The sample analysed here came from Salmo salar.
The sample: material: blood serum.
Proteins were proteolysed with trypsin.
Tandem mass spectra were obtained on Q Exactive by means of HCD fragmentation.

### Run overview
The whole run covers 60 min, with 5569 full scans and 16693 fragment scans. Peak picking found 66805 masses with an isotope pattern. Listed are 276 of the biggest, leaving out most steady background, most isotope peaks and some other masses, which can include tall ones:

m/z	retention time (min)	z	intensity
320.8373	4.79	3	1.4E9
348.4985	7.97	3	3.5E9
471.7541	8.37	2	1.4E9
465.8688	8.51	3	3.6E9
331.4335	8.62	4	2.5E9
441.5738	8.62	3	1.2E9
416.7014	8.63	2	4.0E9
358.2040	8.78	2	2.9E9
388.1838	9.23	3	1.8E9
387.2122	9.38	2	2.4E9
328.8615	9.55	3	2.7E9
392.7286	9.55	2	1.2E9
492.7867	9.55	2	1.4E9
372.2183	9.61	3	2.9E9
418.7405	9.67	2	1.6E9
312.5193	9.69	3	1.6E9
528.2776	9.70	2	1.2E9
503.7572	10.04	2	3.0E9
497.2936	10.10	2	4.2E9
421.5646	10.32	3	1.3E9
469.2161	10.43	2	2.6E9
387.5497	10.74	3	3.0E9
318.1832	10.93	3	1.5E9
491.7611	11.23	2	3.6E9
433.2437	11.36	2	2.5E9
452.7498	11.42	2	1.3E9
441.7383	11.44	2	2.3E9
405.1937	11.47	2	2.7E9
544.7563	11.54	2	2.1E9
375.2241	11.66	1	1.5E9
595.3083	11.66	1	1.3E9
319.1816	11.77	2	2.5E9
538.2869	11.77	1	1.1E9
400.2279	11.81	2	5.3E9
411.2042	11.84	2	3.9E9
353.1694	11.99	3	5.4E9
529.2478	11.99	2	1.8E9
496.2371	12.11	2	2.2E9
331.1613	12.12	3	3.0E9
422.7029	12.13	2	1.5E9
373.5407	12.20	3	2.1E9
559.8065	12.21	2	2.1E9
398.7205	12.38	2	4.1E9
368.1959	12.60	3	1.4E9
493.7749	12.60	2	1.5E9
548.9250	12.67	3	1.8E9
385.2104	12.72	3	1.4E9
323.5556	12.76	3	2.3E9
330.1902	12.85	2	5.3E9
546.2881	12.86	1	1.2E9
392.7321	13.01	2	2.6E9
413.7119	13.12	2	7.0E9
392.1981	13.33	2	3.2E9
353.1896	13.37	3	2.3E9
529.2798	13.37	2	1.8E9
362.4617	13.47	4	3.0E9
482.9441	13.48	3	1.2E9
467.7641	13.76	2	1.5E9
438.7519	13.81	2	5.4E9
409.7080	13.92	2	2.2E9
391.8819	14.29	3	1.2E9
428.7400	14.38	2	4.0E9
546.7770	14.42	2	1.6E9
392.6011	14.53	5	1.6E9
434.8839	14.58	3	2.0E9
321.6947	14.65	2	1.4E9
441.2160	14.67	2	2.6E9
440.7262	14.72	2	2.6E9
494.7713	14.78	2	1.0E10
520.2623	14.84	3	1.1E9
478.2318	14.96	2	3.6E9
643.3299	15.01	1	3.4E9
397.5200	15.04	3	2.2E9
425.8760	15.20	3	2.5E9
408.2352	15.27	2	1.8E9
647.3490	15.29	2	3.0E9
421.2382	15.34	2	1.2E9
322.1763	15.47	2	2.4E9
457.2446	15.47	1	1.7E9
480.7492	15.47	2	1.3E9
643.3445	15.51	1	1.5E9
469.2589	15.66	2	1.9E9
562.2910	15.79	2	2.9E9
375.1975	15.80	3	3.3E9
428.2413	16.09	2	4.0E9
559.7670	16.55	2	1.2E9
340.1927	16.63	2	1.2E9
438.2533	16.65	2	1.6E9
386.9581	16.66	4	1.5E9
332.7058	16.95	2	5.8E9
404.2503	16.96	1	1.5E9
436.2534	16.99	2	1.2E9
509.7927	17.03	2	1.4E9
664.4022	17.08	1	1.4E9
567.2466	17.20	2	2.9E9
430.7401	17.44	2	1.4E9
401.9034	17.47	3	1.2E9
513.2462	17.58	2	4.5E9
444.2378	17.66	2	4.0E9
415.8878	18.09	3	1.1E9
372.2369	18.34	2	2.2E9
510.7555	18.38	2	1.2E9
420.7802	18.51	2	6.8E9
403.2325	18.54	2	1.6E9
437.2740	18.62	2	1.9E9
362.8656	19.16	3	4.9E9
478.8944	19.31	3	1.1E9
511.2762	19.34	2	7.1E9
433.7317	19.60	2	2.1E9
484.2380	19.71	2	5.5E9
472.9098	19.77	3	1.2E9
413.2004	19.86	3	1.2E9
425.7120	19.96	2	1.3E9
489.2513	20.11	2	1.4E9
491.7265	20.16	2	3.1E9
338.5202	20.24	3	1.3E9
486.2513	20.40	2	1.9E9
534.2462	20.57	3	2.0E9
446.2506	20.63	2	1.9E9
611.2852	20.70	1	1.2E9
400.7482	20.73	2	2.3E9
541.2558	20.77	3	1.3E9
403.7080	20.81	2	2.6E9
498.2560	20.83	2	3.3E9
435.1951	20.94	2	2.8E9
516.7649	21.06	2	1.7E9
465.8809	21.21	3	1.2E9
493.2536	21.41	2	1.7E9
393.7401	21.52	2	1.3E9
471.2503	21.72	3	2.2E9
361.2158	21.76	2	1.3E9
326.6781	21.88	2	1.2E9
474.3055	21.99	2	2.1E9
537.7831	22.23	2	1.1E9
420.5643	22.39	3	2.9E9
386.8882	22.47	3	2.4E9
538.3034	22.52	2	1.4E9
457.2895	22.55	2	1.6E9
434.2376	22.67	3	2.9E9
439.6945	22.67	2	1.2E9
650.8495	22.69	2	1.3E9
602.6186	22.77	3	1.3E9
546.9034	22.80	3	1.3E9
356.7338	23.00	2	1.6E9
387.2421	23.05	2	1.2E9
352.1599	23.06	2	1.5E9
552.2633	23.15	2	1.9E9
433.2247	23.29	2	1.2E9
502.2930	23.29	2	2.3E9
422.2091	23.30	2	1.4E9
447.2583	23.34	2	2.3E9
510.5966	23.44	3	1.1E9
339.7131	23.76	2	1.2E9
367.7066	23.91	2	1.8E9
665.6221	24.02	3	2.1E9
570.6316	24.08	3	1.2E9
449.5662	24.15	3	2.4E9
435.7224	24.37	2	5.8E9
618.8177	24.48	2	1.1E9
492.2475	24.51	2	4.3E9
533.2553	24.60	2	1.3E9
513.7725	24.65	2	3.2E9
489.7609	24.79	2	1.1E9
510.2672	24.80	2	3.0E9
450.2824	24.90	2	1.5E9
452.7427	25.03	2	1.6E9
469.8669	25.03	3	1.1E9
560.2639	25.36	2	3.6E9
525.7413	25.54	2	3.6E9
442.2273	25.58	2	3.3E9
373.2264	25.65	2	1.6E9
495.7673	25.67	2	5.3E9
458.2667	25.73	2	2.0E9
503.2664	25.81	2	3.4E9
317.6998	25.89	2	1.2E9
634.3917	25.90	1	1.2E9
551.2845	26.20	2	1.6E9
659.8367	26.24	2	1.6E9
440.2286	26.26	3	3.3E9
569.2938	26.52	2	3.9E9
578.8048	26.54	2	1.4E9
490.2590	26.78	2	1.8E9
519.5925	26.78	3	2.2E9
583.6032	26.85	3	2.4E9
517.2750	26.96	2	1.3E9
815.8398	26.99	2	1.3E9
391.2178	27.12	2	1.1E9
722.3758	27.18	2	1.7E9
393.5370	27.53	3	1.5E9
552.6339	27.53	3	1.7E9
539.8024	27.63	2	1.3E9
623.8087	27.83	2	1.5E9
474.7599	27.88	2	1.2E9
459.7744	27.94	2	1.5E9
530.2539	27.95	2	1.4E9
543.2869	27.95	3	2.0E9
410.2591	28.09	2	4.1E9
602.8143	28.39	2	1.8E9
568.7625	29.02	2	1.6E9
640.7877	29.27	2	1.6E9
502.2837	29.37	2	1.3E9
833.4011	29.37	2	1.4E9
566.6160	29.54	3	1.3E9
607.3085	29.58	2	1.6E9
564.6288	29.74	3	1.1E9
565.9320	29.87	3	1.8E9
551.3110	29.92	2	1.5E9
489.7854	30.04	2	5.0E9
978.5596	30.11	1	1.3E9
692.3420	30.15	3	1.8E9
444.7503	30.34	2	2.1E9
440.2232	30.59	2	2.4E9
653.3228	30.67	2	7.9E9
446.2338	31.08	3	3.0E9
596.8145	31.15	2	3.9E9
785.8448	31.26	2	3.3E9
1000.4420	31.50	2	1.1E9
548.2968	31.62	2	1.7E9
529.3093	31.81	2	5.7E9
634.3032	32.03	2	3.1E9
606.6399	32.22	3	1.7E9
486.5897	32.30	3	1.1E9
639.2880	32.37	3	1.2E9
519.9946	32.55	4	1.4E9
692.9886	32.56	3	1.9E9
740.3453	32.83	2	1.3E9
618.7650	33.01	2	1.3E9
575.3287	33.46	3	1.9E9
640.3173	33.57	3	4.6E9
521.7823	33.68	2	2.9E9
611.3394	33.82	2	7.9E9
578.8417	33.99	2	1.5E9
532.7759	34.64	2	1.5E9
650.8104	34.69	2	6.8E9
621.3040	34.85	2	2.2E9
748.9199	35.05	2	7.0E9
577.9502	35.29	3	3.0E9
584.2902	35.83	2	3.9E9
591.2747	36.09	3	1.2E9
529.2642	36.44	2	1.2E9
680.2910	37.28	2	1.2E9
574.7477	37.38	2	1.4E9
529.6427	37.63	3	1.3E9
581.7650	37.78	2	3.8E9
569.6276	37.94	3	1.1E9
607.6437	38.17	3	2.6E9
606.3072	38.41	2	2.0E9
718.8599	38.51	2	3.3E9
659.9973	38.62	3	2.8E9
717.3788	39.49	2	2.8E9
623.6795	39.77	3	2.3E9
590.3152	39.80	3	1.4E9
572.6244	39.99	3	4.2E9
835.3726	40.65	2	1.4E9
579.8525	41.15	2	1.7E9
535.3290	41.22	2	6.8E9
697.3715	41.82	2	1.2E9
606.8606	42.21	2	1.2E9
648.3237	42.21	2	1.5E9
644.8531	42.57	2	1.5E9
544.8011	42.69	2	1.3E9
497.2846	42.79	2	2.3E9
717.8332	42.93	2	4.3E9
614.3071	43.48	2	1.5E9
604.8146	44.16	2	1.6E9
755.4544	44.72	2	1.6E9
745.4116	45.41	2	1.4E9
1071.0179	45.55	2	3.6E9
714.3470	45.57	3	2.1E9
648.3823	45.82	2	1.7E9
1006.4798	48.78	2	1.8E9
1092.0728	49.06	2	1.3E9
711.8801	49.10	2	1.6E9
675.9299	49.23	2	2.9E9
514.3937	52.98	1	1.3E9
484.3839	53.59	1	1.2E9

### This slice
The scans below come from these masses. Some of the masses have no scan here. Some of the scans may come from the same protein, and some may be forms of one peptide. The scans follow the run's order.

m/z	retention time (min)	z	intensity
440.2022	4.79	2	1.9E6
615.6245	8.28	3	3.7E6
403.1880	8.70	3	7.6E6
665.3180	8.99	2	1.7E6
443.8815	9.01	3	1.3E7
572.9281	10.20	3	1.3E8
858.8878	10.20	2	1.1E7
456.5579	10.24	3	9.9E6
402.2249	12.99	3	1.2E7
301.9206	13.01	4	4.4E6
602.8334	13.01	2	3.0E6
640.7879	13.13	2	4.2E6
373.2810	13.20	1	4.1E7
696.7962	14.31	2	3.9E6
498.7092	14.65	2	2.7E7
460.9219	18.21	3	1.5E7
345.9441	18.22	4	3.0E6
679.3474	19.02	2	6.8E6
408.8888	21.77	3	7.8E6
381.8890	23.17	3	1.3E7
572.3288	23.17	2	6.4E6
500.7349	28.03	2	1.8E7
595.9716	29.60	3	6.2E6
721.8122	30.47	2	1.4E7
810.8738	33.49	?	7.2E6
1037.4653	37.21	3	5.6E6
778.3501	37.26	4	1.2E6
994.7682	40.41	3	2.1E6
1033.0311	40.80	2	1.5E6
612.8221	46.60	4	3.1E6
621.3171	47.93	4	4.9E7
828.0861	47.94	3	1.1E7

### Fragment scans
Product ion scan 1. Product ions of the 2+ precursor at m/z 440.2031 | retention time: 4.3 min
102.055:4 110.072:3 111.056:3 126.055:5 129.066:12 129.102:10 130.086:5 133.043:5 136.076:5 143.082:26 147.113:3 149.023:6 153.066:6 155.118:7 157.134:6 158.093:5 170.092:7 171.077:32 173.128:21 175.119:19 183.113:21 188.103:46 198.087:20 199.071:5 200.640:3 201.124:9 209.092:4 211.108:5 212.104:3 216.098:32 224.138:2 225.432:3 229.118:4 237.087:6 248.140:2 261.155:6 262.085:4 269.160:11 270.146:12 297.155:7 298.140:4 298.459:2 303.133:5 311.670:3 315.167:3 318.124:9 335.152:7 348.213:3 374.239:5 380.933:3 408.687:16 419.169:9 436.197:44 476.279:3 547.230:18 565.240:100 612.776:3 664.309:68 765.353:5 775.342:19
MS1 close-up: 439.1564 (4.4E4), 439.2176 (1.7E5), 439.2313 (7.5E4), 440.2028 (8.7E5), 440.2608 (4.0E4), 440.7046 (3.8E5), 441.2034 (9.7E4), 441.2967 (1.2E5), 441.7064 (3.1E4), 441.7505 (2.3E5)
Interpretation: NTVETC[Carbamidomethyl]R (99%)
Source protein: Phospholipase A2 inhibitor 31 kDa subunit (LOC106575194, A0A1S3MUZ7)
Interpreted peaks:
175.119  y1
335.152  y2
436.197  y3
565.240  y4
664.309  y5
765.353  y6
216.098  b2
315.167  b3
158.093  y1-NH3
318.124  y2-NH3
419.169  y3-NH3
547.230  y4-H2O
198.087  b2-H2O
199.071  b2-NH3
297.155  b3-H2O
298.140  b3-NH3
188.103  a2
173.128  int. TV-CO
183.113  int. TV-H2O
201.124  int. TV
211.108  int. VE-H2O
229.118  int. VE
262.085  int. TC[Carbamidomethyl]
102.055  immonium E
133.043  immonium C(cam)

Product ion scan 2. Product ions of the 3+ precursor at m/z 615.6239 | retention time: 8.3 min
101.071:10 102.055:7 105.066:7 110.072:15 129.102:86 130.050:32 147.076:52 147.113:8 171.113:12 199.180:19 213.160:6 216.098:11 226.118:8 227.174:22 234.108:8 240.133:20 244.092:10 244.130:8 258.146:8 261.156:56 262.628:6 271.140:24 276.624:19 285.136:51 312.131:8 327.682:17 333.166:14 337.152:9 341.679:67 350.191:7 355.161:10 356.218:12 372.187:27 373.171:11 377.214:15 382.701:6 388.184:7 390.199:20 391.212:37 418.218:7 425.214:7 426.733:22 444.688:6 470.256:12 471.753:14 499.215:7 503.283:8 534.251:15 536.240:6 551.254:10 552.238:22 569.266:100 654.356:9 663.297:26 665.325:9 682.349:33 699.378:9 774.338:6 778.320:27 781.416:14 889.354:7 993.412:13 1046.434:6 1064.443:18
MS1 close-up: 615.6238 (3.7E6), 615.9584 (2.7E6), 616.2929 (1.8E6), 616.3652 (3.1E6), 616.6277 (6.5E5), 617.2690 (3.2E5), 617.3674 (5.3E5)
Interpretation: KESSHIVASQDEKDGSQ (99%)
Source protein: Saxitoxin and tetrodotoxin-binding protein 2 (LOC106604696, A0A1S3RTD1)
Interpreted peaks:
147.076  y1
234.108  y2
534.251  y5
663.297  y6
778.320  y7
993.412  y9
1064.443  y10
258.146  b2
569.266  b5
285.136  b5++
682.349  b6
341.679  b6++
781.416  b7
391.212  b7++
426.733  b8++
130.050  y1-NH3
216.098  y2-H2O
889.354  y8-NH3
444.688  y8-H2O++
1046.434  y10-H2O
240.133  b2-H2O
551.254  b5-H2O
552.238  b5-NH3
276.624  b5-NH3++
665.325  b6-NH3
333.166  b6-NH3++
382.701  b7-NH3++
418.218  b8-NH3++
654.356  a6
171.113  int. VA
213.160  int. IV
244.092  int. QD
244.130  int. KD
312.131  int. SSH
355.161  int. DEK-H2O
373.171  int. DEK
388.184  int. KDGS
425.214  int. SSHI
101.071  immonium Q
102.055  immonium E
110.072  immonium H

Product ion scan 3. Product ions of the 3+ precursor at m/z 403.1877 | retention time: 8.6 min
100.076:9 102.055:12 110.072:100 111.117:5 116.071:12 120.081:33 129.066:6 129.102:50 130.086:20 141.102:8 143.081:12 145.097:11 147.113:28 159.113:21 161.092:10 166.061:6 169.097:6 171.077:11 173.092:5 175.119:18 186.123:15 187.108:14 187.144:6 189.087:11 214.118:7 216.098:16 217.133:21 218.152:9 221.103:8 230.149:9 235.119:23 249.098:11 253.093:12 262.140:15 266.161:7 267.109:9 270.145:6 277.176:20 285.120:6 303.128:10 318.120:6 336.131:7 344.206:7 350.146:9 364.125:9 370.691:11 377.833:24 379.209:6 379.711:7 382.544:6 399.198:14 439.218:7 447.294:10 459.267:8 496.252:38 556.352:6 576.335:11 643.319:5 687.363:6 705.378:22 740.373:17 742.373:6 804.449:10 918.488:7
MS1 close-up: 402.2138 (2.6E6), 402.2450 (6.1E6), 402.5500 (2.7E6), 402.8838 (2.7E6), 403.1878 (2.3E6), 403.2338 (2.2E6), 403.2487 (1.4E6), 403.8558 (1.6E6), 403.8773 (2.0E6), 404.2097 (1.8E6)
Interpretation: NSEHPFPHDK (99%)
Source protein: Olfactomedin-4 (LOC106573648, A0A1S3MMF4)
Interpreted peaks:
147.113  y1
262.140  y2
399.198  y3
496.252  y4
643.319  y5
740.373  y6
370.691  y6++
439.218  y7++
129.102  y1-H2O
130.086  y1-NH3
303.128  a3
350.146  int. PHD
102.055  immonium E
110.072  immonium H
120.081  immonium F
Further peaks fit a co-eluting peptide: VSTNVEETKAK, charge 3, m/z 402.55; its peaks: b2 187.108, y4 447.294, y5 576.335, y6 705.378, y7 804.449, y8 918.488

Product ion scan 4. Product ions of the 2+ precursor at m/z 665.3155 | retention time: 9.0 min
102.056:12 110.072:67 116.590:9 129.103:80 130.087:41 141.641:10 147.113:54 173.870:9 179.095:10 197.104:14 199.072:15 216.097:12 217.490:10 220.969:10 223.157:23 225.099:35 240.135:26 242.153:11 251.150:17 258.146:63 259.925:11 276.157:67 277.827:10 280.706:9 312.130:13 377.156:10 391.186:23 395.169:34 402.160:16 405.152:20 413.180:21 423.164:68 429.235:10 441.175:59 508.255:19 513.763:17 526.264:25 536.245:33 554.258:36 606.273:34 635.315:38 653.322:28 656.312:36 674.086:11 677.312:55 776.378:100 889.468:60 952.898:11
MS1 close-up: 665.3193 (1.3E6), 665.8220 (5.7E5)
Interpretation: ESSHIVASQDEK (99%)
Source protein: Saxitoxin and tetrodotoxin-binding protein 2 (LOC106604696, A0A1S3RTD1)
Interpreted peaks:
147.113  y1
276.157  y2
391.186  y3
606.273  y5
677.312  y6
776.378  y7
889.468  y8
513.763  y9++
441.175  b4
554.258  b5
653.322  b6
129.103  y1-H2O
130.087  y1-NH3
258.146  y2-H2O
199.072  b2-H2O
423.164  b4-H2O
536.245  b5-H2O
635.315  b6-H2O
102.056  a1
413.180  a4
526.264  a5
656.312  precursor-H2O++
197.104  int. SH-CO
216.097  int. SQ
223.157  int. HI-CO
225.099  int. SH
251.150  int. HI
312.130  int. SSH
402.160  int. ASQD
110.072  immonium H

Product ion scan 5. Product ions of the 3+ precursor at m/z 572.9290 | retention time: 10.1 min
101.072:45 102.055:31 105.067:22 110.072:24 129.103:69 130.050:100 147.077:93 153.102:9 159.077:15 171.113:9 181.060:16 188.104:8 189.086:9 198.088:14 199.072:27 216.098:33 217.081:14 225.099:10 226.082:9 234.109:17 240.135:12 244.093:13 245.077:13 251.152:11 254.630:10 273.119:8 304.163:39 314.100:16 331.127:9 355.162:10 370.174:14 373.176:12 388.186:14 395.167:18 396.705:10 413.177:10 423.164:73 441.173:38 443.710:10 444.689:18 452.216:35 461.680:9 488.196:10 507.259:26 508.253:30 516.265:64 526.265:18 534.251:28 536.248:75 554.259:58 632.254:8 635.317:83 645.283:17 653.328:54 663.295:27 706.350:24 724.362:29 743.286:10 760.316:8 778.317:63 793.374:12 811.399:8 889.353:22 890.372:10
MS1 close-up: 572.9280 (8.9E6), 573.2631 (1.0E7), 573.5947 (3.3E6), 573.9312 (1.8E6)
Compared with scan 2, this peptide measures about 128.08 Da lighter. Recurring here: that scan's y1, y2, y5, y6 and y7. Moved by the same mass: scan 2's b5 to 441.173 (b4 here), b6 to 554.259 (b5 here), b7 to 653.328 (b6 here).
Interpretation: ESSHIVASQDEKDGSQ (99%)
Source protein: Saxitoxin and tetrodotoxin-binding protein 2 (LOC106604696, A0A1S3RTD1)
Interpreted peaks:
147.077  y1
234.109  y2
534.251  y5
663.295  y6
778.317  y7
217.081  b2
441.173  b4
554.259  b5
653.328  b6
724.362  b7
811.399  b8
130.050  y1-NH3
216.098  y2-H2O
273.119  y3-H2O
645.283  y6-H2O
760.316  y7-H2O
889.353  y8-NH3
444.689  y8-H2O++
199.072  b2-H2O
423.164  b4-H2O
536.248  b5-H2O
635.317  b6-H2O
706.350  b7-H2O
793.374  b8-H2O
102.055  a1
189.086  a2
413.177  a4
526.265  a5
159.077  int. AS
171.113  int. VA
225.099  int. SH
244.093  int. QD
245.077  int. DE
251.152  int. HI
331.127  int. SQD
355.162  int. DEK-H2O
373.176  int. DEK
388.186  int. KDGS
488.196  int. DEKD
101.072  immonium Q
110.072  immonium H

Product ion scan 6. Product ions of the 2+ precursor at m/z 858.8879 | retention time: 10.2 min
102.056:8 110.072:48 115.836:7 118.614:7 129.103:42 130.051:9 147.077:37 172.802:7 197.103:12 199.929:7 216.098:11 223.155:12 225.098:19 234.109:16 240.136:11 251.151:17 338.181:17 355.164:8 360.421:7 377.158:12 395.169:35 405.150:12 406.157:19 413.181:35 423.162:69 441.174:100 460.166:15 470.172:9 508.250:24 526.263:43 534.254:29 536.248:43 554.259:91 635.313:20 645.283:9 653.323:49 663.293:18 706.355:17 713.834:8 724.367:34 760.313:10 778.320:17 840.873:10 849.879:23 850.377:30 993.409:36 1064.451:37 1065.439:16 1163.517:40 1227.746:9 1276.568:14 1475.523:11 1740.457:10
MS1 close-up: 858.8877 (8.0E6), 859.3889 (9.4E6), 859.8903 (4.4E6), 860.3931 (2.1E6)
Same neutral mass as scan 5, in a different charge state and at about the same time. The peaks in common include scan 5's b5, b6, b7, y1, y2, y5, y6 and y7.
Interpretation: ESSHIVASQDEKDGSQ (99%)
Source protein: Saxitoxin and tetrodotoxin-binding protein 2 (LOC106604696, A0A1S3RTD1)
Interpreted peaks:
147.077  y1
234.109  y2
406.157  y4
534.254  y5
663.293  y6
778.320  y7
993.409  y9
1064.451  y10
1163.517  y11
441.174  b4
554.259  b5
653.323  b6
724.367  b7
713.834  b13++
130.051  y1-NH3
216.098  y2-H2O
645.283  y6-H2O
760.313  y7-H2O
423.162  b4-H2O
536.248  b5-H2O
635.313  b6-H2O
706.355  b7-H2O
102.056  a1
413.181  a4
526.263  a5
849.879  precursor-H2O++
850.377  precursor-NH3++
197.103  int. SH-CO
223.155  int. HI-CO
225.098  int. SH
251.151  int. HI
338.181  int. SHI
460.166  int. SQDE
110.072  immonium H

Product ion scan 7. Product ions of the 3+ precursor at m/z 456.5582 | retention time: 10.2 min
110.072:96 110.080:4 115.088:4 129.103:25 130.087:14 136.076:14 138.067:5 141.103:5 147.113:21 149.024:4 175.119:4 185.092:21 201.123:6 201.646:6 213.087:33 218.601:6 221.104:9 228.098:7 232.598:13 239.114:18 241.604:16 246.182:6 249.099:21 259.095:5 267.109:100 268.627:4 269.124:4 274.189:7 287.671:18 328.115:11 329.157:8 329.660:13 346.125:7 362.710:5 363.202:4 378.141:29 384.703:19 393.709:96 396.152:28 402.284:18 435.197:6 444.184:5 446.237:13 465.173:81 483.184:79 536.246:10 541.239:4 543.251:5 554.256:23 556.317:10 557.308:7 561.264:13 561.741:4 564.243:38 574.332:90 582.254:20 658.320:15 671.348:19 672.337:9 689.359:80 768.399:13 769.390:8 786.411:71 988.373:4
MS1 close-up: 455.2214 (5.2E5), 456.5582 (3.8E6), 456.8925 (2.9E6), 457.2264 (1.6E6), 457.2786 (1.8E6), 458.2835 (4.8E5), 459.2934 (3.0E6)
Interpretation: HEESVPDGDRVK (99%)
Source protein: Uncharacterized protein (LOC106568918, A0A1S3LWL1)
Interpreted peaks:
147.113  y1
246.182  y2
402.284  y3
201.646  y3++
574.332  y5
287.671  y5++
689.359  y6
786.411  y7
393.709  y7++
267.109  b2
396.152  b3
483.184  b4
582.254  b5
561.741  b10++
129.103  y1-H2O
130.087  y1-NH3
556.317  y5-H2O
557.308  y5-NH3
671.348  y6-H2O
672.337  y6-NH3
768.399  y7-H2O
769.390  y7-NH3
384.703  y7-H2O++
249.099  b2-H2O
378.141  b3-H2O
465.173  b4-H2O
564.243  b5-H2O
239.114  a2
554.256  a5
185.092  int. PD-CO
213.087  int. PD
259.095  int. EE
328.115  int. EES-H2O
329.157  int. GDR
346.125  int. EES
444.184  int. DGDR
541.239  int. PDGDR
110.072  immonium H

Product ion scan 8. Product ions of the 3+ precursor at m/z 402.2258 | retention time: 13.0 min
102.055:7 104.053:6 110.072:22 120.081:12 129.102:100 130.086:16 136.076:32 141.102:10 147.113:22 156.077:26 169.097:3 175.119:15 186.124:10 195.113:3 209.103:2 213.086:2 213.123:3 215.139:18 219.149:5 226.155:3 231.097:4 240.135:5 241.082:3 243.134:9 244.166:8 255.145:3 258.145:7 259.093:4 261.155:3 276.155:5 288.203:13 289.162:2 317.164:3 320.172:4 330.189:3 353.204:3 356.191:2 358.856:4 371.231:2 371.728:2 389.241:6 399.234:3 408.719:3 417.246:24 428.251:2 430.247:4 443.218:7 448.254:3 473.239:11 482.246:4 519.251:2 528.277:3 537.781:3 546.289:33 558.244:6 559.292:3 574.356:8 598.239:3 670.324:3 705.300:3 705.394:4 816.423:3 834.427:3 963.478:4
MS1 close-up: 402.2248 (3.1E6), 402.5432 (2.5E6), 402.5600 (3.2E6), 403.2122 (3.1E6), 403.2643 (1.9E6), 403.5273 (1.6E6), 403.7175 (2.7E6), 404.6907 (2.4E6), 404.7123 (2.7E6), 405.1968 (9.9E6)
Interpretation: LKEEMGKLEK (99%)
Source protein: Olfactomedin-4 (LOC106573648, A0A1S3MMF4)
Interpreted peaks:
147.113  y1
276.155  y2
389.241  y3
574.356  y5
705.394  y6
353.204  y6++
834.427  y7
963.478  y8
482.246  y8++
546.289  y9++
371.231  b3
816.423  b7
408.719  b7++
129.102  y1-H2O
130.086  y1-NH3
258.145  y2-H2O
473.239  y8-H2O++
537.781  y9-NH3++
670.324  b6-H2O
317.164  int. MGK
428.251  int. GKLE
430.247  int. MGKL
102.055  immonium E
104.053  immonium M

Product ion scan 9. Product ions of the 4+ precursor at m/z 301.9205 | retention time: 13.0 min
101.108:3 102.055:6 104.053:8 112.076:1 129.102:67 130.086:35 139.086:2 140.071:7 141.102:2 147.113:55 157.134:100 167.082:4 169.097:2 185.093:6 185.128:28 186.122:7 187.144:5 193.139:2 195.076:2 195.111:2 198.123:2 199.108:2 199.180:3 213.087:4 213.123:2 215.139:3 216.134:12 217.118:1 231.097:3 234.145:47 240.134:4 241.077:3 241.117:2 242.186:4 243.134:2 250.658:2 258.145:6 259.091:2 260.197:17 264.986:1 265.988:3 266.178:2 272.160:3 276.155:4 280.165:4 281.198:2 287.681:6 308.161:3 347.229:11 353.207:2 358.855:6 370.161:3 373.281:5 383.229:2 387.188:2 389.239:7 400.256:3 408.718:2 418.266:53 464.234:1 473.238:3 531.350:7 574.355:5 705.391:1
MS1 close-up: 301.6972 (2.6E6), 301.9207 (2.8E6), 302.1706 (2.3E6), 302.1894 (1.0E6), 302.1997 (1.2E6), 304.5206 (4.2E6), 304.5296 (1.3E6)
Same neutral mass as scan 8, at another charge and at about the same time. Recurring here: that scan's b7++, y1, y2, y3, y5 and y6.
Interpretation: LKEEMGKLEK (99%)
Source protein: Olfactomedin-4 (LOC106573648, A0A1S3MMF4)
Interpreted peaks:
147.113  y1
276.155  y2
389.239  y3
574.355  y5
287.681  y5++
705.391  y6
242.186  b2
408.718  b7++
129.102  y1-H2O
130.086  y1-NH3
258.145  y2-H2O
250.658  y4-NH3++
473.238  y8-H2O++
387.188  int. KEE
101.108  immonium K
102.055  immonium E
104.053  immonium M

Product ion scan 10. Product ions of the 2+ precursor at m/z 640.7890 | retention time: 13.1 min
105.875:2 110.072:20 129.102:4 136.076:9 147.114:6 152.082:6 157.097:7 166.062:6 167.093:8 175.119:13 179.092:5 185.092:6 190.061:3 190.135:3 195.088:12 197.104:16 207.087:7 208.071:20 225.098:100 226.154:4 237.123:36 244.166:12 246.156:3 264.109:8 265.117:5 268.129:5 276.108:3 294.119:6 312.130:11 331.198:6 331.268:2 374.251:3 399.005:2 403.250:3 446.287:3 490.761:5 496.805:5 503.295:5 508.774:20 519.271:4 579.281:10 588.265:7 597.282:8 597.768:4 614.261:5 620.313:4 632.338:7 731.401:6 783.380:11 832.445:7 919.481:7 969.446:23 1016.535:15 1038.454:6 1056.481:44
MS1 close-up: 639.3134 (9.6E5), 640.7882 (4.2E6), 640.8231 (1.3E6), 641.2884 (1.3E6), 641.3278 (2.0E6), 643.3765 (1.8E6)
Interpretation: SHSGEYTC[Carbamidomethyl]IAR (99%)
Source protein: Vascular cell adhesion protein 1-like isoform X1 (LOC106595424, A0ABM3CJ42)
Interpreted peaks:
175.119  y1
246.156  y2
519.271  y4
620.313  y5
783.380  y6
969.446  y8
1056.481  y9
225.098  b2
312.130  b3
588.265  y10-H2O++
207.087  b2-H2O
294.119  b3-H2O
197.104  a2
110.072  immonium H
136.076  immonium Y
Further peaks fit a co-eluting peptide: TYPSTVEEAKR, charge 2, m/z 640.83; its peaks: b2 265.117, y3 374.251, y4 503.295, y5 632.338, y6 731.401, y8 919.481, y9 1016.535

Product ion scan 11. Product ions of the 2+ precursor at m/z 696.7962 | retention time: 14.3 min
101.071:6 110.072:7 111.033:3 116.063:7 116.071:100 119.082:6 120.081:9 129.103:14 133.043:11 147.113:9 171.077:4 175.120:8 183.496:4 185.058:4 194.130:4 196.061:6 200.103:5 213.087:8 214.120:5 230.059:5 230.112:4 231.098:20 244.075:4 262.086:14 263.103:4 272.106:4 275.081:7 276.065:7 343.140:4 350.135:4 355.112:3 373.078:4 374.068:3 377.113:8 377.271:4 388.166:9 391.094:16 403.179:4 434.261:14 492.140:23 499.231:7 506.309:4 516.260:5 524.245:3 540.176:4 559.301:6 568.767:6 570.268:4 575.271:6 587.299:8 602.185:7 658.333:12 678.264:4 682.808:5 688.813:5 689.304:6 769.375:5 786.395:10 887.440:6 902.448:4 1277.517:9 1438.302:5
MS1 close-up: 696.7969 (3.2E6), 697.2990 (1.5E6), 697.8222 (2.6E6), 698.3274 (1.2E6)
Interpretation: KC[Carbamidomethyl]NLAAQTC[Carbamidomethyl]DDP (99%)
Source protein: Granulins (GRN, C0HA53)
Interpreted peaks:
116.071  y1
231.098  y2
403.179  b3
516.260  b4
587.299  b5
658.333  b6
786.395  b7
887.440  b8
524.245  b9++
1277.517  b11
213.087  y2-H2O
272.106  b2-NH3
499.231  b4-NH3
570.268  b5-NH3
769.375  b7-NH3
559.301  a5
200.103  int. AQ
230.112  int. QT
244.075  int. TC[Carbamidomethyl]-H2O
262.086  int. TC[Carbamidomethyl]
275.081  int. C[Carbamidomethyl]N
276.065  int. C[Carbamidomethyl]D
377.113  int. TC[Carbamidomethyl]D
388.166  int. C[Carbamidomethyl]NL
391.094  int. C[Carbamidomethyl]DD
492.140  int. TC[Carbamidomethyl]DD
101.071  immonium Q
133.043  immonium C(cam)

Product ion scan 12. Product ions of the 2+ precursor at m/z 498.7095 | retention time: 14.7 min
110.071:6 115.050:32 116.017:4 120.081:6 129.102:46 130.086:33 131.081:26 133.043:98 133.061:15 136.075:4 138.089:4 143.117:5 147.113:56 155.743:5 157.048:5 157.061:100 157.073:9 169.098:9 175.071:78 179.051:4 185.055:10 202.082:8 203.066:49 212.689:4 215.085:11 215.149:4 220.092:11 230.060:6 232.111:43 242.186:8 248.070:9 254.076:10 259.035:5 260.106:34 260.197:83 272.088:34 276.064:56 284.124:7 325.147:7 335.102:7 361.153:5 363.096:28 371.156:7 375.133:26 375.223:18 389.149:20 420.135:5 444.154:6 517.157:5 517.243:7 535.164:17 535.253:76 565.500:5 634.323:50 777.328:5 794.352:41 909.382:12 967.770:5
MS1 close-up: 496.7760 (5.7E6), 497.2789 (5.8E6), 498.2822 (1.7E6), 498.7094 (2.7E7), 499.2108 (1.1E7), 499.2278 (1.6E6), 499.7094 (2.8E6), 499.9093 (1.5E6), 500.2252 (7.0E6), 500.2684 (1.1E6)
Interpretation: SDC[Carbamidomethyl]VC[Carbamidomethyl]DLK (99%)
Source protein: Olfactomedin-4 (LOC106573648, A0A1S3MMF4)
Interpreted peaks:
147.113  y1
260.197  y2
375.223  y3
535.253  y4
634.323  y5
794.352  y6
909.382  y7
203.066  b2
363.096  b3
129.102  y1-H2O
130.086  y1-NH3
242.186  y2-H2O
517.243  y4-H2O
777.328  y6-NH3
185.055  b2-H2O
444.154  b4-H2O
175.071  a2
335.102  a3
232.111  int. C[Carbamidomethyl]V-CO
248.070  int. DC[Carbamidomethyl]-CO
260.106  int. C[Carbamidomethyl]V
276.064  int. DC[Carbamidomethyl]
375.133  int. DC[Carbamidomethyl]V
389.149  int. C[Carbamidomethyl]DL
420.135  int. C[Carbamidomethyl]VC[Carbamidomethyl]
535.164  int. DC[Carbamidomethyl]VC[Carbamidomethyl]
133.043  immonium C(cam)

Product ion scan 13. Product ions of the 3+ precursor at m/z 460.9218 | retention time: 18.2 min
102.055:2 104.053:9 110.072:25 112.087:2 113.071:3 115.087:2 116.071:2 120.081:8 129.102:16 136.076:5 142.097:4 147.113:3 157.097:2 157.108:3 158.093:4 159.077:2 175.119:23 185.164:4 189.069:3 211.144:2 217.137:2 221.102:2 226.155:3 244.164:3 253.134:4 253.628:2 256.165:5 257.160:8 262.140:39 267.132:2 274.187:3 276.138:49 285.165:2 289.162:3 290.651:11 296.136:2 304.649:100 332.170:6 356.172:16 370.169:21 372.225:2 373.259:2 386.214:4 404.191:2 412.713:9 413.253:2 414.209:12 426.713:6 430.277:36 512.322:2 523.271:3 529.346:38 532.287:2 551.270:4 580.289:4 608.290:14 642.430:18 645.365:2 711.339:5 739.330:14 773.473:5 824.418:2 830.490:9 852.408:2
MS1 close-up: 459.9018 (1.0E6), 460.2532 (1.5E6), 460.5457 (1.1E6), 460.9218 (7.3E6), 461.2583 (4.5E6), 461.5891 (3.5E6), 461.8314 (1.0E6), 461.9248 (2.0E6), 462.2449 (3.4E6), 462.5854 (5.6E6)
Interpretation: RQEHGMIVGVVR (99%)
Source protein: Fibulin-1 (FBLN1, B5X3N0)
Interpreted peaks:
175.119  y1
274.187  y2
373.259  y3
430.277  y4
529.346  y5
642.430  y6
773.473  y7
830.490  y8
285.165  b2
414.209  b3
551.270  b4
276.138  b4++
608.290  b5
304.649  b5++
739.330  b6
370.169  b6++
852.408  b7
426.713  b7++
157.108  y1-H2O
158.093  y1-NH3
257.160  y2-NH3
413.253  y4-NH3
512.322  y5-NH3
267.132  b4-H2O++
296.136  b5-NH3++
386.214  a3
523.271  a4
711.339  a6
824.418  a7
129.102  int. VG-CO
157.097  int. VG
189.069  int. GM
256.165  int. VGV
102.055  immonium E
104.053  immonium M
110.072  immonium H
112.087  immonium R-NH3

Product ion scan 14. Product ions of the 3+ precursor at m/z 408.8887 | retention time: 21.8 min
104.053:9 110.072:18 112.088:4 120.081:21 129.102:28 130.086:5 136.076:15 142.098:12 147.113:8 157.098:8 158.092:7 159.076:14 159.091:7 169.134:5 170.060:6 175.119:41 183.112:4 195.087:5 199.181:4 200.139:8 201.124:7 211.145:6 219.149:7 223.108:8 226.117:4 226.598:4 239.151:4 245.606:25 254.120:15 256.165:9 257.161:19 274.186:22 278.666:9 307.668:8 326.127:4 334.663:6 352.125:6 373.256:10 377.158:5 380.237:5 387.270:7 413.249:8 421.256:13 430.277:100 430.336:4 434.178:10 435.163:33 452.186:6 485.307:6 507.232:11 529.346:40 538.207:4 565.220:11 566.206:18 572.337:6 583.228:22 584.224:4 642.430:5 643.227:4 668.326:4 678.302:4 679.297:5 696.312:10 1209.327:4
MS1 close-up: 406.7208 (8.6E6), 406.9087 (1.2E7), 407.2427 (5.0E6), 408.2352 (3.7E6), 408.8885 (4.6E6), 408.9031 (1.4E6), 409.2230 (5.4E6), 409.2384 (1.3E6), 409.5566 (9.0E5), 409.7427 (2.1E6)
Compared with scan 13, this peptide measures about 156.10 Da lighter. Recurring here: scan 13's y1, y2, y3, y4, y5 and y6. Moved by the same mass, divided by the ion's charge: that scan's b5 to 452.186 (b4 here), b5++ to 226.598 (b4++ here), b6 to 583.228 (b5 here), b7 to 696.312 (b6 here).
Interpretation: QEHGMIVGVVR (99%)
Source protein: Fibulin-1 (FBLN1, B5X3N0)
Interpreted peaks:
175.119  y1
274.186  y2
373.256  y3
430.277  y4
529.346  y5
642.430  y6
452.186  b4
226.598  b4++
583.228  b5
696.312  b6
158.092  y1-NH3
257.161  y2-NH3
413.249  y4-NH3
377.158  b3-H2O
434.178  b4-H2O
435.163  b4-NH3
565.220  b5-H2O
566.206  b5-NH3
678.302  b6-H2O
129.102  int. VG-CO
157.098  int. VG
195.087  int. HG
256.165  int. VGV
326.127  int. HGM
104.053  immonium M
110.072  immonium H
112.088  immonium R-NH3

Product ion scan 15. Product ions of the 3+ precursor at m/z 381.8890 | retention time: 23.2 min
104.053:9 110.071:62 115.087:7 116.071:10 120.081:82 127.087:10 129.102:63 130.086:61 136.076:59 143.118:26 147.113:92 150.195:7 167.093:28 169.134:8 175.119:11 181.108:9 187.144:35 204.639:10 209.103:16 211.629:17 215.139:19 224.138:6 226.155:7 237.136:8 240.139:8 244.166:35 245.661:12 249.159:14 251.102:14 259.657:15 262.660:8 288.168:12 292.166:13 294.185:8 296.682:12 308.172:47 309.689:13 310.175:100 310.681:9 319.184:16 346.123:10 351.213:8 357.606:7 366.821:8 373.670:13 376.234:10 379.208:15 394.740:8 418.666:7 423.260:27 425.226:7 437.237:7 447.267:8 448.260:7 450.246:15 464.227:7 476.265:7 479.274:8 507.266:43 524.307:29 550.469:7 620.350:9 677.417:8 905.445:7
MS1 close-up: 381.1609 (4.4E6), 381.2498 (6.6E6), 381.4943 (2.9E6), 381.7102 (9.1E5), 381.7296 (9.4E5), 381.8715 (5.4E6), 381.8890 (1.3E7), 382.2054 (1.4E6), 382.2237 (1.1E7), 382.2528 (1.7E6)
Interpretation: AVHAAGLTLYK (99%)
Source protein: Fetuin-B (si:ch211-262h13.5, A0A1S3KKB4)
Interpreted peaks:
147.113  y1
310.175  y2
423.260  y3
524.307  y4
262.660  y4++
308.172  b3
379.208  b4
450.246  b5
507.266  b6
620.350  b7
310.681  b7++
129.102  y1-H2O
130.086  y1-NH3
292.166  y2-H2O
143.118  a2
351.213  a4
479.274  a6
181.108  int. HA-CO
187.144  int. LT-CO
209.103  int. HA
215.139  int. LT
237.136  int. VH
110.071  immonium H
136.076  immonium Y

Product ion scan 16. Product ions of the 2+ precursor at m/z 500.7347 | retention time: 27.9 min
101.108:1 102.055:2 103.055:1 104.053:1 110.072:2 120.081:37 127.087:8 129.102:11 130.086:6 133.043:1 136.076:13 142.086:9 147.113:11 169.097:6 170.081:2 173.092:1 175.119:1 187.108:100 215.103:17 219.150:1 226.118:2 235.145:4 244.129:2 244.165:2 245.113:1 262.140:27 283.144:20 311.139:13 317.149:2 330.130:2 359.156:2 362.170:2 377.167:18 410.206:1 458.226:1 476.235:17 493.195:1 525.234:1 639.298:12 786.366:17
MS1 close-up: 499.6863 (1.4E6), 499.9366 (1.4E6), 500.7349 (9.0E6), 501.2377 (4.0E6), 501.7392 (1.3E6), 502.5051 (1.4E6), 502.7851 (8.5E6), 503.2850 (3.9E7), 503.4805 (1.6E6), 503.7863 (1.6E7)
Interpretation: DVFYVDDK (99%)
Source protein: Alpha-2-antiplasmin isoform X1 (LOC106612935, A0A1S3T0F6)
Interpreted peaks:
147.113  y1
262.140  y2
377.167  y3
476.235  y4
639.298  y5
786.366  y6
215.103  b2
362.170  b3
525.234  b4
129.102  y1-H2O
130.086  y1-NH3
244.129  y2-H2O
245.113  y2-NH3
359.156  y3-H2O
458.226  y4-H2O
187.108  a2
283.144  int. FY-CO
311.139  int. FY
330.130  int. VDD
410.206  int. VFY
493.195  int. YVDD
101.108  immonium K
120.081  immonium F
136.076  immonium Y

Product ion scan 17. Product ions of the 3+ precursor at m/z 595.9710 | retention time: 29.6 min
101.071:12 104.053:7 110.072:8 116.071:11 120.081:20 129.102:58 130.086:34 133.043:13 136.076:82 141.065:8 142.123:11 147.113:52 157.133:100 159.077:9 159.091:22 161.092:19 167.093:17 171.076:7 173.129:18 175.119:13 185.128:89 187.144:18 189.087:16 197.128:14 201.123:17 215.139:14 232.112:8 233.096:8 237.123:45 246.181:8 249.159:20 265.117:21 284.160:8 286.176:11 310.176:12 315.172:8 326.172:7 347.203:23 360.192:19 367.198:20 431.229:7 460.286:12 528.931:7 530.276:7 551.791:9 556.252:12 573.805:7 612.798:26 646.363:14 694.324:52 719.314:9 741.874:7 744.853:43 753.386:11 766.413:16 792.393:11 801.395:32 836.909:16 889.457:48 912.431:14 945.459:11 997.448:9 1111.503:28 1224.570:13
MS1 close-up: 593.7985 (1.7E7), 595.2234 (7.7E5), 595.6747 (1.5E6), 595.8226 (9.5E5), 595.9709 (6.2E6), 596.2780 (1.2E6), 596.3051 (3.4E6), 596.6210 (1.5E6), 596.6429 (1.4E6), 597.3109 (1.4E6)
Interpretation: LALTYINEDRTEGYK (99%)
Source protein: Fetuin-B (si:ch211-262h13.5, A0A1S3KKB4)
Interpreted peaks:
147.113  y1
310.176  y2
367.198  y3
753.386  y6
997.448  y8
1111.503  y9
556.252  y9++
1224.570  y10
612.798  y10++
694.324  y11++
744.853  y12++
801.395  y13++
836.909  y14++
185.128  b2
129.102  y1-H2O
130.086  y1-NH3
792.393  y13-H2O++
157.133  a2
187.144  int. LT-CO
197.128  int. LT-H2O
215.139  int. LT
237.123  int. TY-CO
265.117  int. TY
286.176  int. ALT
136.076  immonium Y

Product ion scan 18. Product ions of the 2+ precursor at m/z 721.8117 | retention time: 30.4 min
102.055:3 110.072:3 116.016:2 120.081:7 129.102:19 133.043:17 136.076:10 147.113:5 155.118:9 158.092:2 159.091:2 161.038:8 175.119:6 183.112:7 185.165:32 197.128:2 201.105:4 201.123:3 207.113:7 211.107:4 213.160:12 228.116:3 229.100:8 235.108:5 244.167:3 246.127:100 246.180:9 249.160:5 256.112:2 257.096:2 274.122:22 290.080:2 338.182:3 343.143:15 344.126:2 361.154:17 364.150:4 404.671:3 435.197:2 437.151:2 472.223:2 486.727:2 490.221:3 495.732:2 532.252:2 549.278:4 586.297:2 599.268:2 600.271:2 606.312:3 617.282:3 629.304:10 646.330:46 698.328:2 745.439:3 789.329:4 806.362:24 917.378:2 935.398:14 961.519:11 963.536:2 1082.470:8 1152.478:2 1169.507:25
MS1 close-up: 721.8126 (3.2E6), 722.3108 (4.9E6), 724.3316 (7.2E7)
Interpretation: C[Carbamidomethyl]LSFEC[Carbamidomethyl]PPNYR (99%)
Source protein: Fibulin-1 (FBLN1, B5X3N0)
Interpreted peaks:
175.119  y1
338.182  y2
549.278  y4
646.330  y5
806.362  y6
935.398  y7
1082.470  y8
1169.507  y9
274.122  b2
361.154  b3
158.092  y1-NH3
435.197  y3-NH3
532.252  y4-NH3
629.304  y5-NH3
789.329  y6-NH3
1152.478  y9-NH3
256.112  b2-H2O
343.143  b3-H2O
133.043  a1
246.127  a2
183.112  int. LS-H2O
201.123  int. LS
207.113  int. SF-CO
235.108  int. SF
290.080  int. EC[Carbamidomethyl]
364.150  int. SFE
437.151  int. FEC[Carbamidomethyl]
472.223  int. PPNY
102.055  immonium E
120.081  immonium F
136.076  immonium Y

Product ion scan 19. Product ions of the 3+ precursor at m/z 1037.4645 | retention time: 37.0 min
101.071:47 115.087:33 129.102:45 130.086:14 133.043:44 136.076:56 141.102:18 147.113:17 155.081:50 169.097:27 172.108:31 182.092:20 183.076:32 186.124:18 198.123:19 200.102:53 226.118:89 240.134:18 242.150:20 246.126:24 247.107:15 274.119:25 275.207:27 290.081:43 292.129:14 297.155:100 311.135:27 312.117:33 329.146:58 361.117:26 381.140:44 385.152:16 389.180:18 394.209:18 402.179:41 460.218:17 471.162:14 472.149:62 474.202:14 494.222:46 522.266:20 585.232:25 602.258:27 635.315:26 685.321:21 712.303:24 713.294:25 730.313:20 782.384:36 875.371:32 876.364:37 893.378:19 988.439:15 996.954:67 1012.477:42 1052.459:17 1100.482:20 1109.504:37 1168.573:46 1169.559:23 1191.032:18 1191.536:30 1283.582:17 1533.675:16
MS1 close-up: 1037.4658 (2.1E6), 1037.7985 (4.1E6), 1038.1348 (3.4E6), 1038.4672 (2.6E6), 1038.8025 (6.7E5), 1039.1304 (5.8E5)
Interpretation: QAEC[Carbamidomethyl]LQYPQPAQYSYDGVTEFC[Carbamidomethyl]AEKK (99%)
Source protein: Saxitoxin and tetrodotoxin-binding protein 2 (LOC106604696, A0A1S3RTD1)
Interpreted peaks:
147.113  y1
275.207  y2
635.315  y5
782.384  y6
1012.477  y8
1168.573  y10
1283.582  y11
1533.675  y13
996.954  y17++
1109.504  y19++
1191.032  y20++
200.102  b2
329.146  b3
602.258  b5
730.313  b6
893.378  b7
129.102  y1-H2O
130.086  y1-NH3
988.439  y17-NH3++
1052.459  y18-NH3++
182.092  b2-H2O
183.076  b2-NH3
311.135  b3-H2O
312.117  b3-NH3
471.162  b4-H2O
472.149  b4-NH3
585.232  b5-NH3
712.303  b6-H2O
713.294  b6-NH3
875.371  b7-H2O
876.364  b7-NH3
1100.482  b9-H2O
101.071  a1
172.108  a2
141.102  int. PA-CO
169.097  int. PA
198.123  int. PQ-CO
226.118  int. PQ
242.150  int. LQ
246.126  int. C[Carbamidomethyl]L-CO
274.119  int. C[Carbamidomethyl]L
290.081  int. EC[Carbamidomethyl]
292.129  int. QY
297.155  int. QPA
361.117  int. AEC[Carbamidomethyl]
389.180  int. QYP
394.209  int. PQPA
402.179  int. C[Carbamidomethyl]LQ
460.218  int. PAQY
474.202  int. AEC[Carbamidomethyl]L
522.266  int. PQPAQ
133.043  immonium C(cam)
136.076  immonium Y
1191.536  y20++ isotope

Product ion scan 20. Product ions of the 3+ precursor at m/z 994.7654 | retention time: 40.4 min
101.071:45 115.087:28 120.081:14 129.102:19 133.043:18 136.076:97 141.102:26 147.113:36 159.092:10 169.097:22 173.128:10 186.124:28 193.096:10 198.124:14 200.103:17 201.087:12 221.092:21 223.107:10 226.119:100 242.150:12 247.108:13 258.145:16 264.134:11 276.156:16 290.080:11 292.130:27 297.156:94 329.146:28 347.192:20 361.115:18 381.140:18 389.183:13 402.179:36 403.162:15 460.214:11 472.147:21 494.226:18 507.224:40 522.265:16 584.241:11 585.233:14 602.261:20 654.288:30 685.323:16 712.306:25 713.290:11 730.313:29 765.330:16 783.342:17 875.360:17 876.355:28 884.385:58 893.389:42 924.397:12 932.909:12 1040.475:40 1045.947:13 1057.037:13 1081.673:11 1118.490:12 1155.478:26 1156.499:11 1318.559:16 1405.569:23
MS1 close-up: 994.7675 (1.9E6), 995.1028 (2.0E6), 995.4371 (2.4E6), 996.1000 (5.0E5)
Against scan 19, the neutral mass is about 128.10 Da lighter. The peaks in common include scan 19's b2, b3, b5, b6, b7 and y1. Moved by the same mass, divided by the ion's charge: that scan's y5 to 507.224 (y4 here), y6 to 654.288 (y5 here), y8 to 884.385 (y7 here), y10 to 1040.475 (y9 here), y17++ to 932.909 (y16++ here).
Interpretation: QAEC[Carbamidomethyl]LQYPQPAQYSYDGVTEFC[Carbamidomethyl]AEK (99%)
Source protein: Saxitoxin and tetrodotoxin-binding protein 2 (LOC106604696, A0A1S3RTD1)
Interpreted peaks:
147.113  y1
276.156  y2
347.192  y3
507.224  y4
654.288  y5
783.342  y6
884.385  y7
1040.475  y9
1318.559  y11
932.909  y16++
200.103  b2
329.146  b3
602.261  b5
730.313  b6
893.389  b7
1118.490  b9
129.102  y1-H2O
258.145  y2-H2O
765.330  y6-H2O
924.397  y16-NH3++
472.147  b4-NH3
584.241  b5-H2O
585.233  b5-NH3
712.306  b6-H2O
713.290  b6-NH3
875.360  b7-H2O
876.355  b7-NH3
101.071  a1
141.102  int. PA-CO
169.097  int. PA
198.124  int. PQ-CO
201.087  int. AE
226.119  int. PQ
242.150  int. LQ
264.134  int. QY-CO
290.080  int. EC[Carbamidomethyl]
292.130  int. QY
297.156  int. QPA
361.115  int. AEC[Carbamidomethyl]
389.183  int. QYP
402.179  int. C[Carbamidomethyl]LQ
403.162  int. EC[Carbamidomethyl]L
522.265  int. PQPAQ
120.081  immonium F
133.043  immonium C(cam)
136.076  immonium Y

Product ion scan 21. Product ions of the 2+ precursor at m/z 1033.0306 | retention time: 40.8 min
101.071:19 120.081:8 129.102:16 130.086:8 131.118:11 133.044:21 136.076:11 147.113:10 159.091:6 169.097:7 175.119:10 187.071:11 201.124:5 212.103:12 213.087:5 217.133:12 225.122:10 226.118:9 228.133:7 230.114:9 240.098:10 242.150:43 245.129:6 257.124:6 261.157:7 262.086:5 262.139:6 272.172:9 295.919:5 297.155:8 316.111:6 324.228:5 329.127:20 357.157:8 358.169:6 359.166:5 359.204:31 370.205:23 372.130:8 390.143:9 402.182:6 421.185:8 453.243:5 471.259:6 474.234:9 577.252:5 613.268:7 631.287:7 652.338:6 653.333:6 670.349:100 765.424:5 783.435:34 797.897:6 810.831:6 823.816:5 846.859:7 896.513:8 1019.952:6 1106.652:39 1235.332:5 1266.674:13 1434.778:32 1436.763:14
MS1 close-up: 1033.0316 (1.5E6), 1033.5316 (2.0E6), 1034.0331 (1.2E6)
Interpretation: LQQTC[Carbamidomethyl]PAC[Carbamidomethyl]PLLLPVDSPR (99%)
Source protein: Fetuin-B (si:ch211-262h13.5, A0A1S3KKB4)
Interpreted peaks:
175.119  y1
272.172  y2
359.204  y3
474.234  y4
670.349  y6
783.435  y7
896.513  y8
1106.652  y10
1266.674  y11
1434.778  y13
797.897  y14++
242.150  b2
370.205  b3
471.259  b4
631.287  b5
652.338  y6-H2O
653.333  y6-NH3
765.424  y7-H2O
225.122  b2-NH3
453.243  b4-H2O
613.268  b5-H2O
169.097  int. PA
212.103  int. QT-H2O
230.114  int. QT
257.124  int. QQ
262.086  int. TC[Carbamidomethyl]
324.228  int. PLL
329.127  int. C[Carbamidomethyl]PA
390.143  int. QTC[Carbamidomethyl]
101.071  immonium Q
133.044  immonium C(cam)

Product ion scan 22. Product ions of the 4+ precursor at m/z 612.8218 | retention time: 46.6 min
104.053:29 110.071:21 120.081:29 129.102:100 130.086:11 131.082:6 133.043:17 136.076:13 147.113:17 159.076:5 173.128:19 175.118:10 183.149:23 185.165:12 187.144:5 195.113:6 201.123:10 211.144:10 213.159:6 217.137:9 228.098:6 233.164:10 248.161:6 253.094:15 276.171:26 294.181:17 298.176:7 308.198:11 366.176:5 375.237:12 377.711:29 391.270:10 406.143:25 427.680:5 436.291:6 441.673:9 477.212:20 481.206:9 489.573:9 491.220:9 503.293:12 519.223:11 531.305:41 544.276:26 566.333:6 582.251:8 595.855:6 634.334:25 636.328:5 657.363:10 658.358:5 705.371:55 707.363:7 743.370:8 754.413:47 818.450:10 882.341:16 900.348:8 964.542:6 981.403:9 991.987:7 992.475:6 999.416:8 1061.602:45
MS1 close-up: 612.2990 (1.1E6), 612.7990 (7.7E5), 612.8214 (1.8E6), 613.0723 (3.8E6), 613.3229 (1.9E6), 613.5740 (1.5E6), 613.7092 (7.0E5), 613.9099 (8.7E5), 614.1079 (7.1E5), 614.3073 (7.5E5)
Interpretation: IDHDTC[Carbamidomethyl]GTVIFKPPLPISYFK (99%)
Source protein: a variant or close relative of Phospholipase A2 inhibitor 31 kDa subunit (LOC106575194, A0A1S3MUZ7)
Interpreted peaks:
147.113  y1
294.181  y2
544.276  y4
657.363  y5
754.413  y6
377.711  y6++
964.542  y8
1061.602  y9
531.305  y9++
366.176  b3
481.206  b4
582.251  b5
900.348  b8
999.416  b9
129.102  y1-H2O
130.086  y1-NH3
276.171  y2-H2O
882.341  b8-H2O
441.673  b8-H2O++
981.403  b9-H2O
201.123  a2
298.176  int. PIS
308.198  int. PPL
436.291  int. KPPL
110.071  immonium H
120.081  immonium F
133.043  immonium C(cam)
136.076  immonium Y

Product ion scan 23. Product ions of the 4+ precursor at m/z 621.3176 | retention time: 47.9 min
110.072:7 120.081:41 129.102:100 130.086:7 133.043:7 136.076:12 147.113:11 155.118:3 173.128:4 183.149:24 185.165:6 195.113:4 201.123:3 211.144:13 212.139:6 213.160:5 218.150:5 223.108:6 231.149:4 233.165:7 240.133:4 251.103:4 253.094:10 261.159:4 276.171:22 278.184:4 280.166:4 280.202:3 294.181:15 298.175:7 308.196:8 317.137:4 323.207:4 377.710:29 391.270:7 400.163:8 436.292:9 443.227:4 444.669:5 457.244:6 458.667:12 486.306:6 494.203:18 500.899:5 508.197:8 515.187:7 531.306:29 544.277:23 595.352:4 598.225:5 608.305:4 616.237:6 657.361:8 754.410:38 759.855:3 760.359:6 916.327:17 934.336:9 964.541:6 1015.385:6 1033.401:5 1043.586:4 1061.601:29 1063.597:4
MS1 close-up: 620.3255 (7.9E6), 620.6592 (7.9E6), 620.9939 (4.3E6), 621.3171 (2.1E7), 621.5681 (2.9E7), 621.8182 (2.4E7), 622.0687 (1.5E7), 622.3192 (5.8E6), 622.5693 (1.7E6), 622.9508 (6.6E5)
Interpretation: FDHDTC[Carbamidomethyl]GTVLFKPPLPISYFK (99%)
Source protein: Phospholipase A2 inhibitor 31 kDa subunit (LOC106575194, A0A1S3MUZ7)
Interpreted peaks:
147.113  y1
294.181  y2
457.244  y3
544.277  y4
657.361  y5
754.410  y6
377.710  y6++
964.541  y8
1061.601  y9
531.306  y9++
595.352  y10++
400.163  b3
515.187  b4
616.237  b5
934.336  b8
1033.401  b9
759.855  b13++
129.102  y1-H2O
130.086  y1-NH3
276.171  y2-H2O
1043.586  y9-H2O
598.225  b5-H2O
916.327  b8-H2O
458.667  b8-H2O++
1015.385  b9-H2O
508.197  b9-H2O++
173.128  int. TV-CO
183.149  int. PL-CO
185.165  int. VL-CO
195.113  int. PP
201.123  int. TV
211.144  int. PL
213.160  int. VL
223.108  int. SY-CO
233.165  int. LF-CO
251.103  int. SY
253.094  int. DH
261.159  int. LF
280.166  int. PIS-H2O
298.175  int. PIS
308.196  int. PPL
323.207  int. KPP
436.292  int. KPPL
486.306  int. LFKP
608.305  int. PISYF
110.072  immonium H
120.081  immonium F
133.043  immonium C(cam)
136.076  immonium Y

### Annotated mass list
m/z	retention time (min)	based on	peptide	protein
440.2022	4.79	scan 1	NTVETC[Carbamidomethyl]R	Phospholipase A2 inhibitor 31 kDa subunit (A0A1S3MUZ7)
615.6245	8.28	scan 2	KESSHIVASQDEKDGSQ	Saxitoxin and tetrodotoxin-binding protein 2 (A0A1S3RTD1)
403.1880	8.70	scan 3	NSEHPFPHDK	Olfactomedin-4 (A0A1S3MMF4)
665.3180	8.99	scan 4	ESSHIVASQDEK	Saxitoxin and tetrodotoxin-binding protein 2 (A0A1S3RTD1)
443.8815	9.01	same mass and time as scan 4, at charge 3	ESSHIVASQDEK	Saxitoxin and tetrodotoxin-binding protein 2 (A0A1S3RTD1)
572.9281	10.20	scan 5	ESSHIVASQDEKDGSQ	Saxitoxin and tetrodotoxin-binding protein 2 (A0A1S3RTD1)
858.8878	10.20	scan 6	ESSHIVASQDEKDGSQ	Saxitoxin and tetrodotoxin-binding protein 2 (A0A1S3RTD1)
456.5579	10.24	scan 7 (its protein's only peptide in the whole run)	HEESVPDGDRVK	Uncharacterized protein (A0A1S3LWL1) (rests on one peptide)
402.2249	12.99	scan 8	LKEEMGKLEK	Olfactomedin-4 (A0A1S3MMF4)
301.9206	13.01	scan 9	LKEEMGKLEK	Olfactomedin-4 (A0A1S3MMF4)
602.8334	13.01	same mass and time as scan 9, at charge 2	LKEEMGKLEK	Olfactomedin-4 (A0A1S3MMF4)
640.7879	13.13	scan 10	SHSGEYTC[Carbamidomethyl]IAR	Vascular cell adhesion protein 1-like isoform X1 (A0ABM3CJ42)
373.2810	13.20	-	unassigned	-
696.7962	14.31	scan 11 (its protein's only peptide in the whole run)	KC[Carbamidomethyl]NLAAQTC[Carbamidomethyl]DDP	GRN (rests on one peptide)
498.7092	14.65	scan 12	SDC[Carbamidomethyl]VC[Carbamidomethyl]DLK	Olfactomedin-4 (A0A1S3MMF4)
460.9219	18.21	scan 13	RQEHGMIVGVVR	FBLN1
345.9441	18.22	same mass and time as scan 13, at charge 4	RQEHGMIVGVVR	FBLN1
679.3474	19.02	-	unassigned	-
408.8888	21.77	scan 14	QEHGMIVGVVR	FBLN1
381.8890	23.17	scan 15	AVHAAGLTLYK	si:ch211-262h13.5
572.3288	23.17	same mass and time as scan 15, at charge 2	AVHAAGLTLYK	si:ch211-262h13.5
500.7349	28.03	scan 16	DVFYVDDK	Alpha-2-antiplasmin isoform X1 (A0A1S3T0F6)
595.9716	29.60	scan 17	LALTYINEDRTEGYK	si:ch211-262h13.5
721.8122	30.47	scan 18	C[Carbamidomethyl]LSFEC[Carbamidomethyl]PPNYR	FBLN1
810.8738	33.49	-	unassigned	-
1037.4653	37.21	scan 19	QAEC[Carbamidomethyl]LQYPQPAQYSYDGVTEFC[Carbamidomethyl]AEKK	Saxitoxin and tetrodotoxin-binding protein 2 (A0A1S3RTD1)
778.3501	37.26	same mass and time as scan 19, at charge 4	QAEC[Carbamidomethyl]LQYPQPAQYSYDGVTEFC[Carbamidomethyl]AEKK	Saxitoxin and tetrodotoxin-binding protein 2 (A0A1S3RTD1)
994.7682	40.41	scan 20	QAEC[Carbamidomethyl]LQYPQPAQYSYDGVTEFC[Carbamidomethyl]AEK	Saxitoxin and tetrodotoxin-binding protein 2 (A0A1S3RTD1)
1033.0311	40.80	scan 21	LQQTC[Carbamidomethyl]PAC[Carbamidomethyl]PLLLPVDSPR	si:ch211-262h13.5
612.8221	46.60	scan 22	IDHDTC[Carbamidomethyl]GTVIFKPPLPISYFK	a variant or close relative of Phospholipase A2 inhibitor 31 kDa subunit (A0A1S3MUZ7)
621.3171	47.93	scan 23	FDHDTC[Carbamidomethyl]GTVLFKPPLPISYFK	Phospholipase A2 inhibitor 31 kDa subunit (A0A1S3MUZ7)
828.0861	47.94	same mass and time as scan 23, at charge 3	FDHDTC[Carbamidomethyl]GTVLFKPPLPISYFK	Phospholipase A2 inhibitor 31 kDa subunit (A0A1S3MUZ7)

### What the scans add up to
- Scans 1, 22 and 23: 3 peptides of Phospholipase A2 inhibitor 31 kDa subunit (LOC106575194, A0A1S3MUZ7) or of its close relatives.
- Scans 2, 4, 5, 6, 19 and 20: 5 peptides of Saxitoxin and tetrodotoxin-binding protein 2 (LOC106604696, A0A1S3RTD1). These scans cover residues 162-203 of its 203 residues.
- Scans 3, 8, 9 and 12: 3 peptides of Olfactomedin-4 (LOC106573648, A0A1S3MMF4). These scans cover residues 24-41 and 137-146 of its 461 residues.
- Scans 13, 14 and 18: 3 peptides of Fibulin-1 (FBLN1, B5X3N0). These scans cover residues 538-548 and 640-651 of its 693 residues.
- Scans 15, 17 and 21: 3 peptides of Fetuin-B (si:ch211-262h13.5, A0A1S3KKB4). These scans cover residues 39-53 and 139-167 of its 398 residues.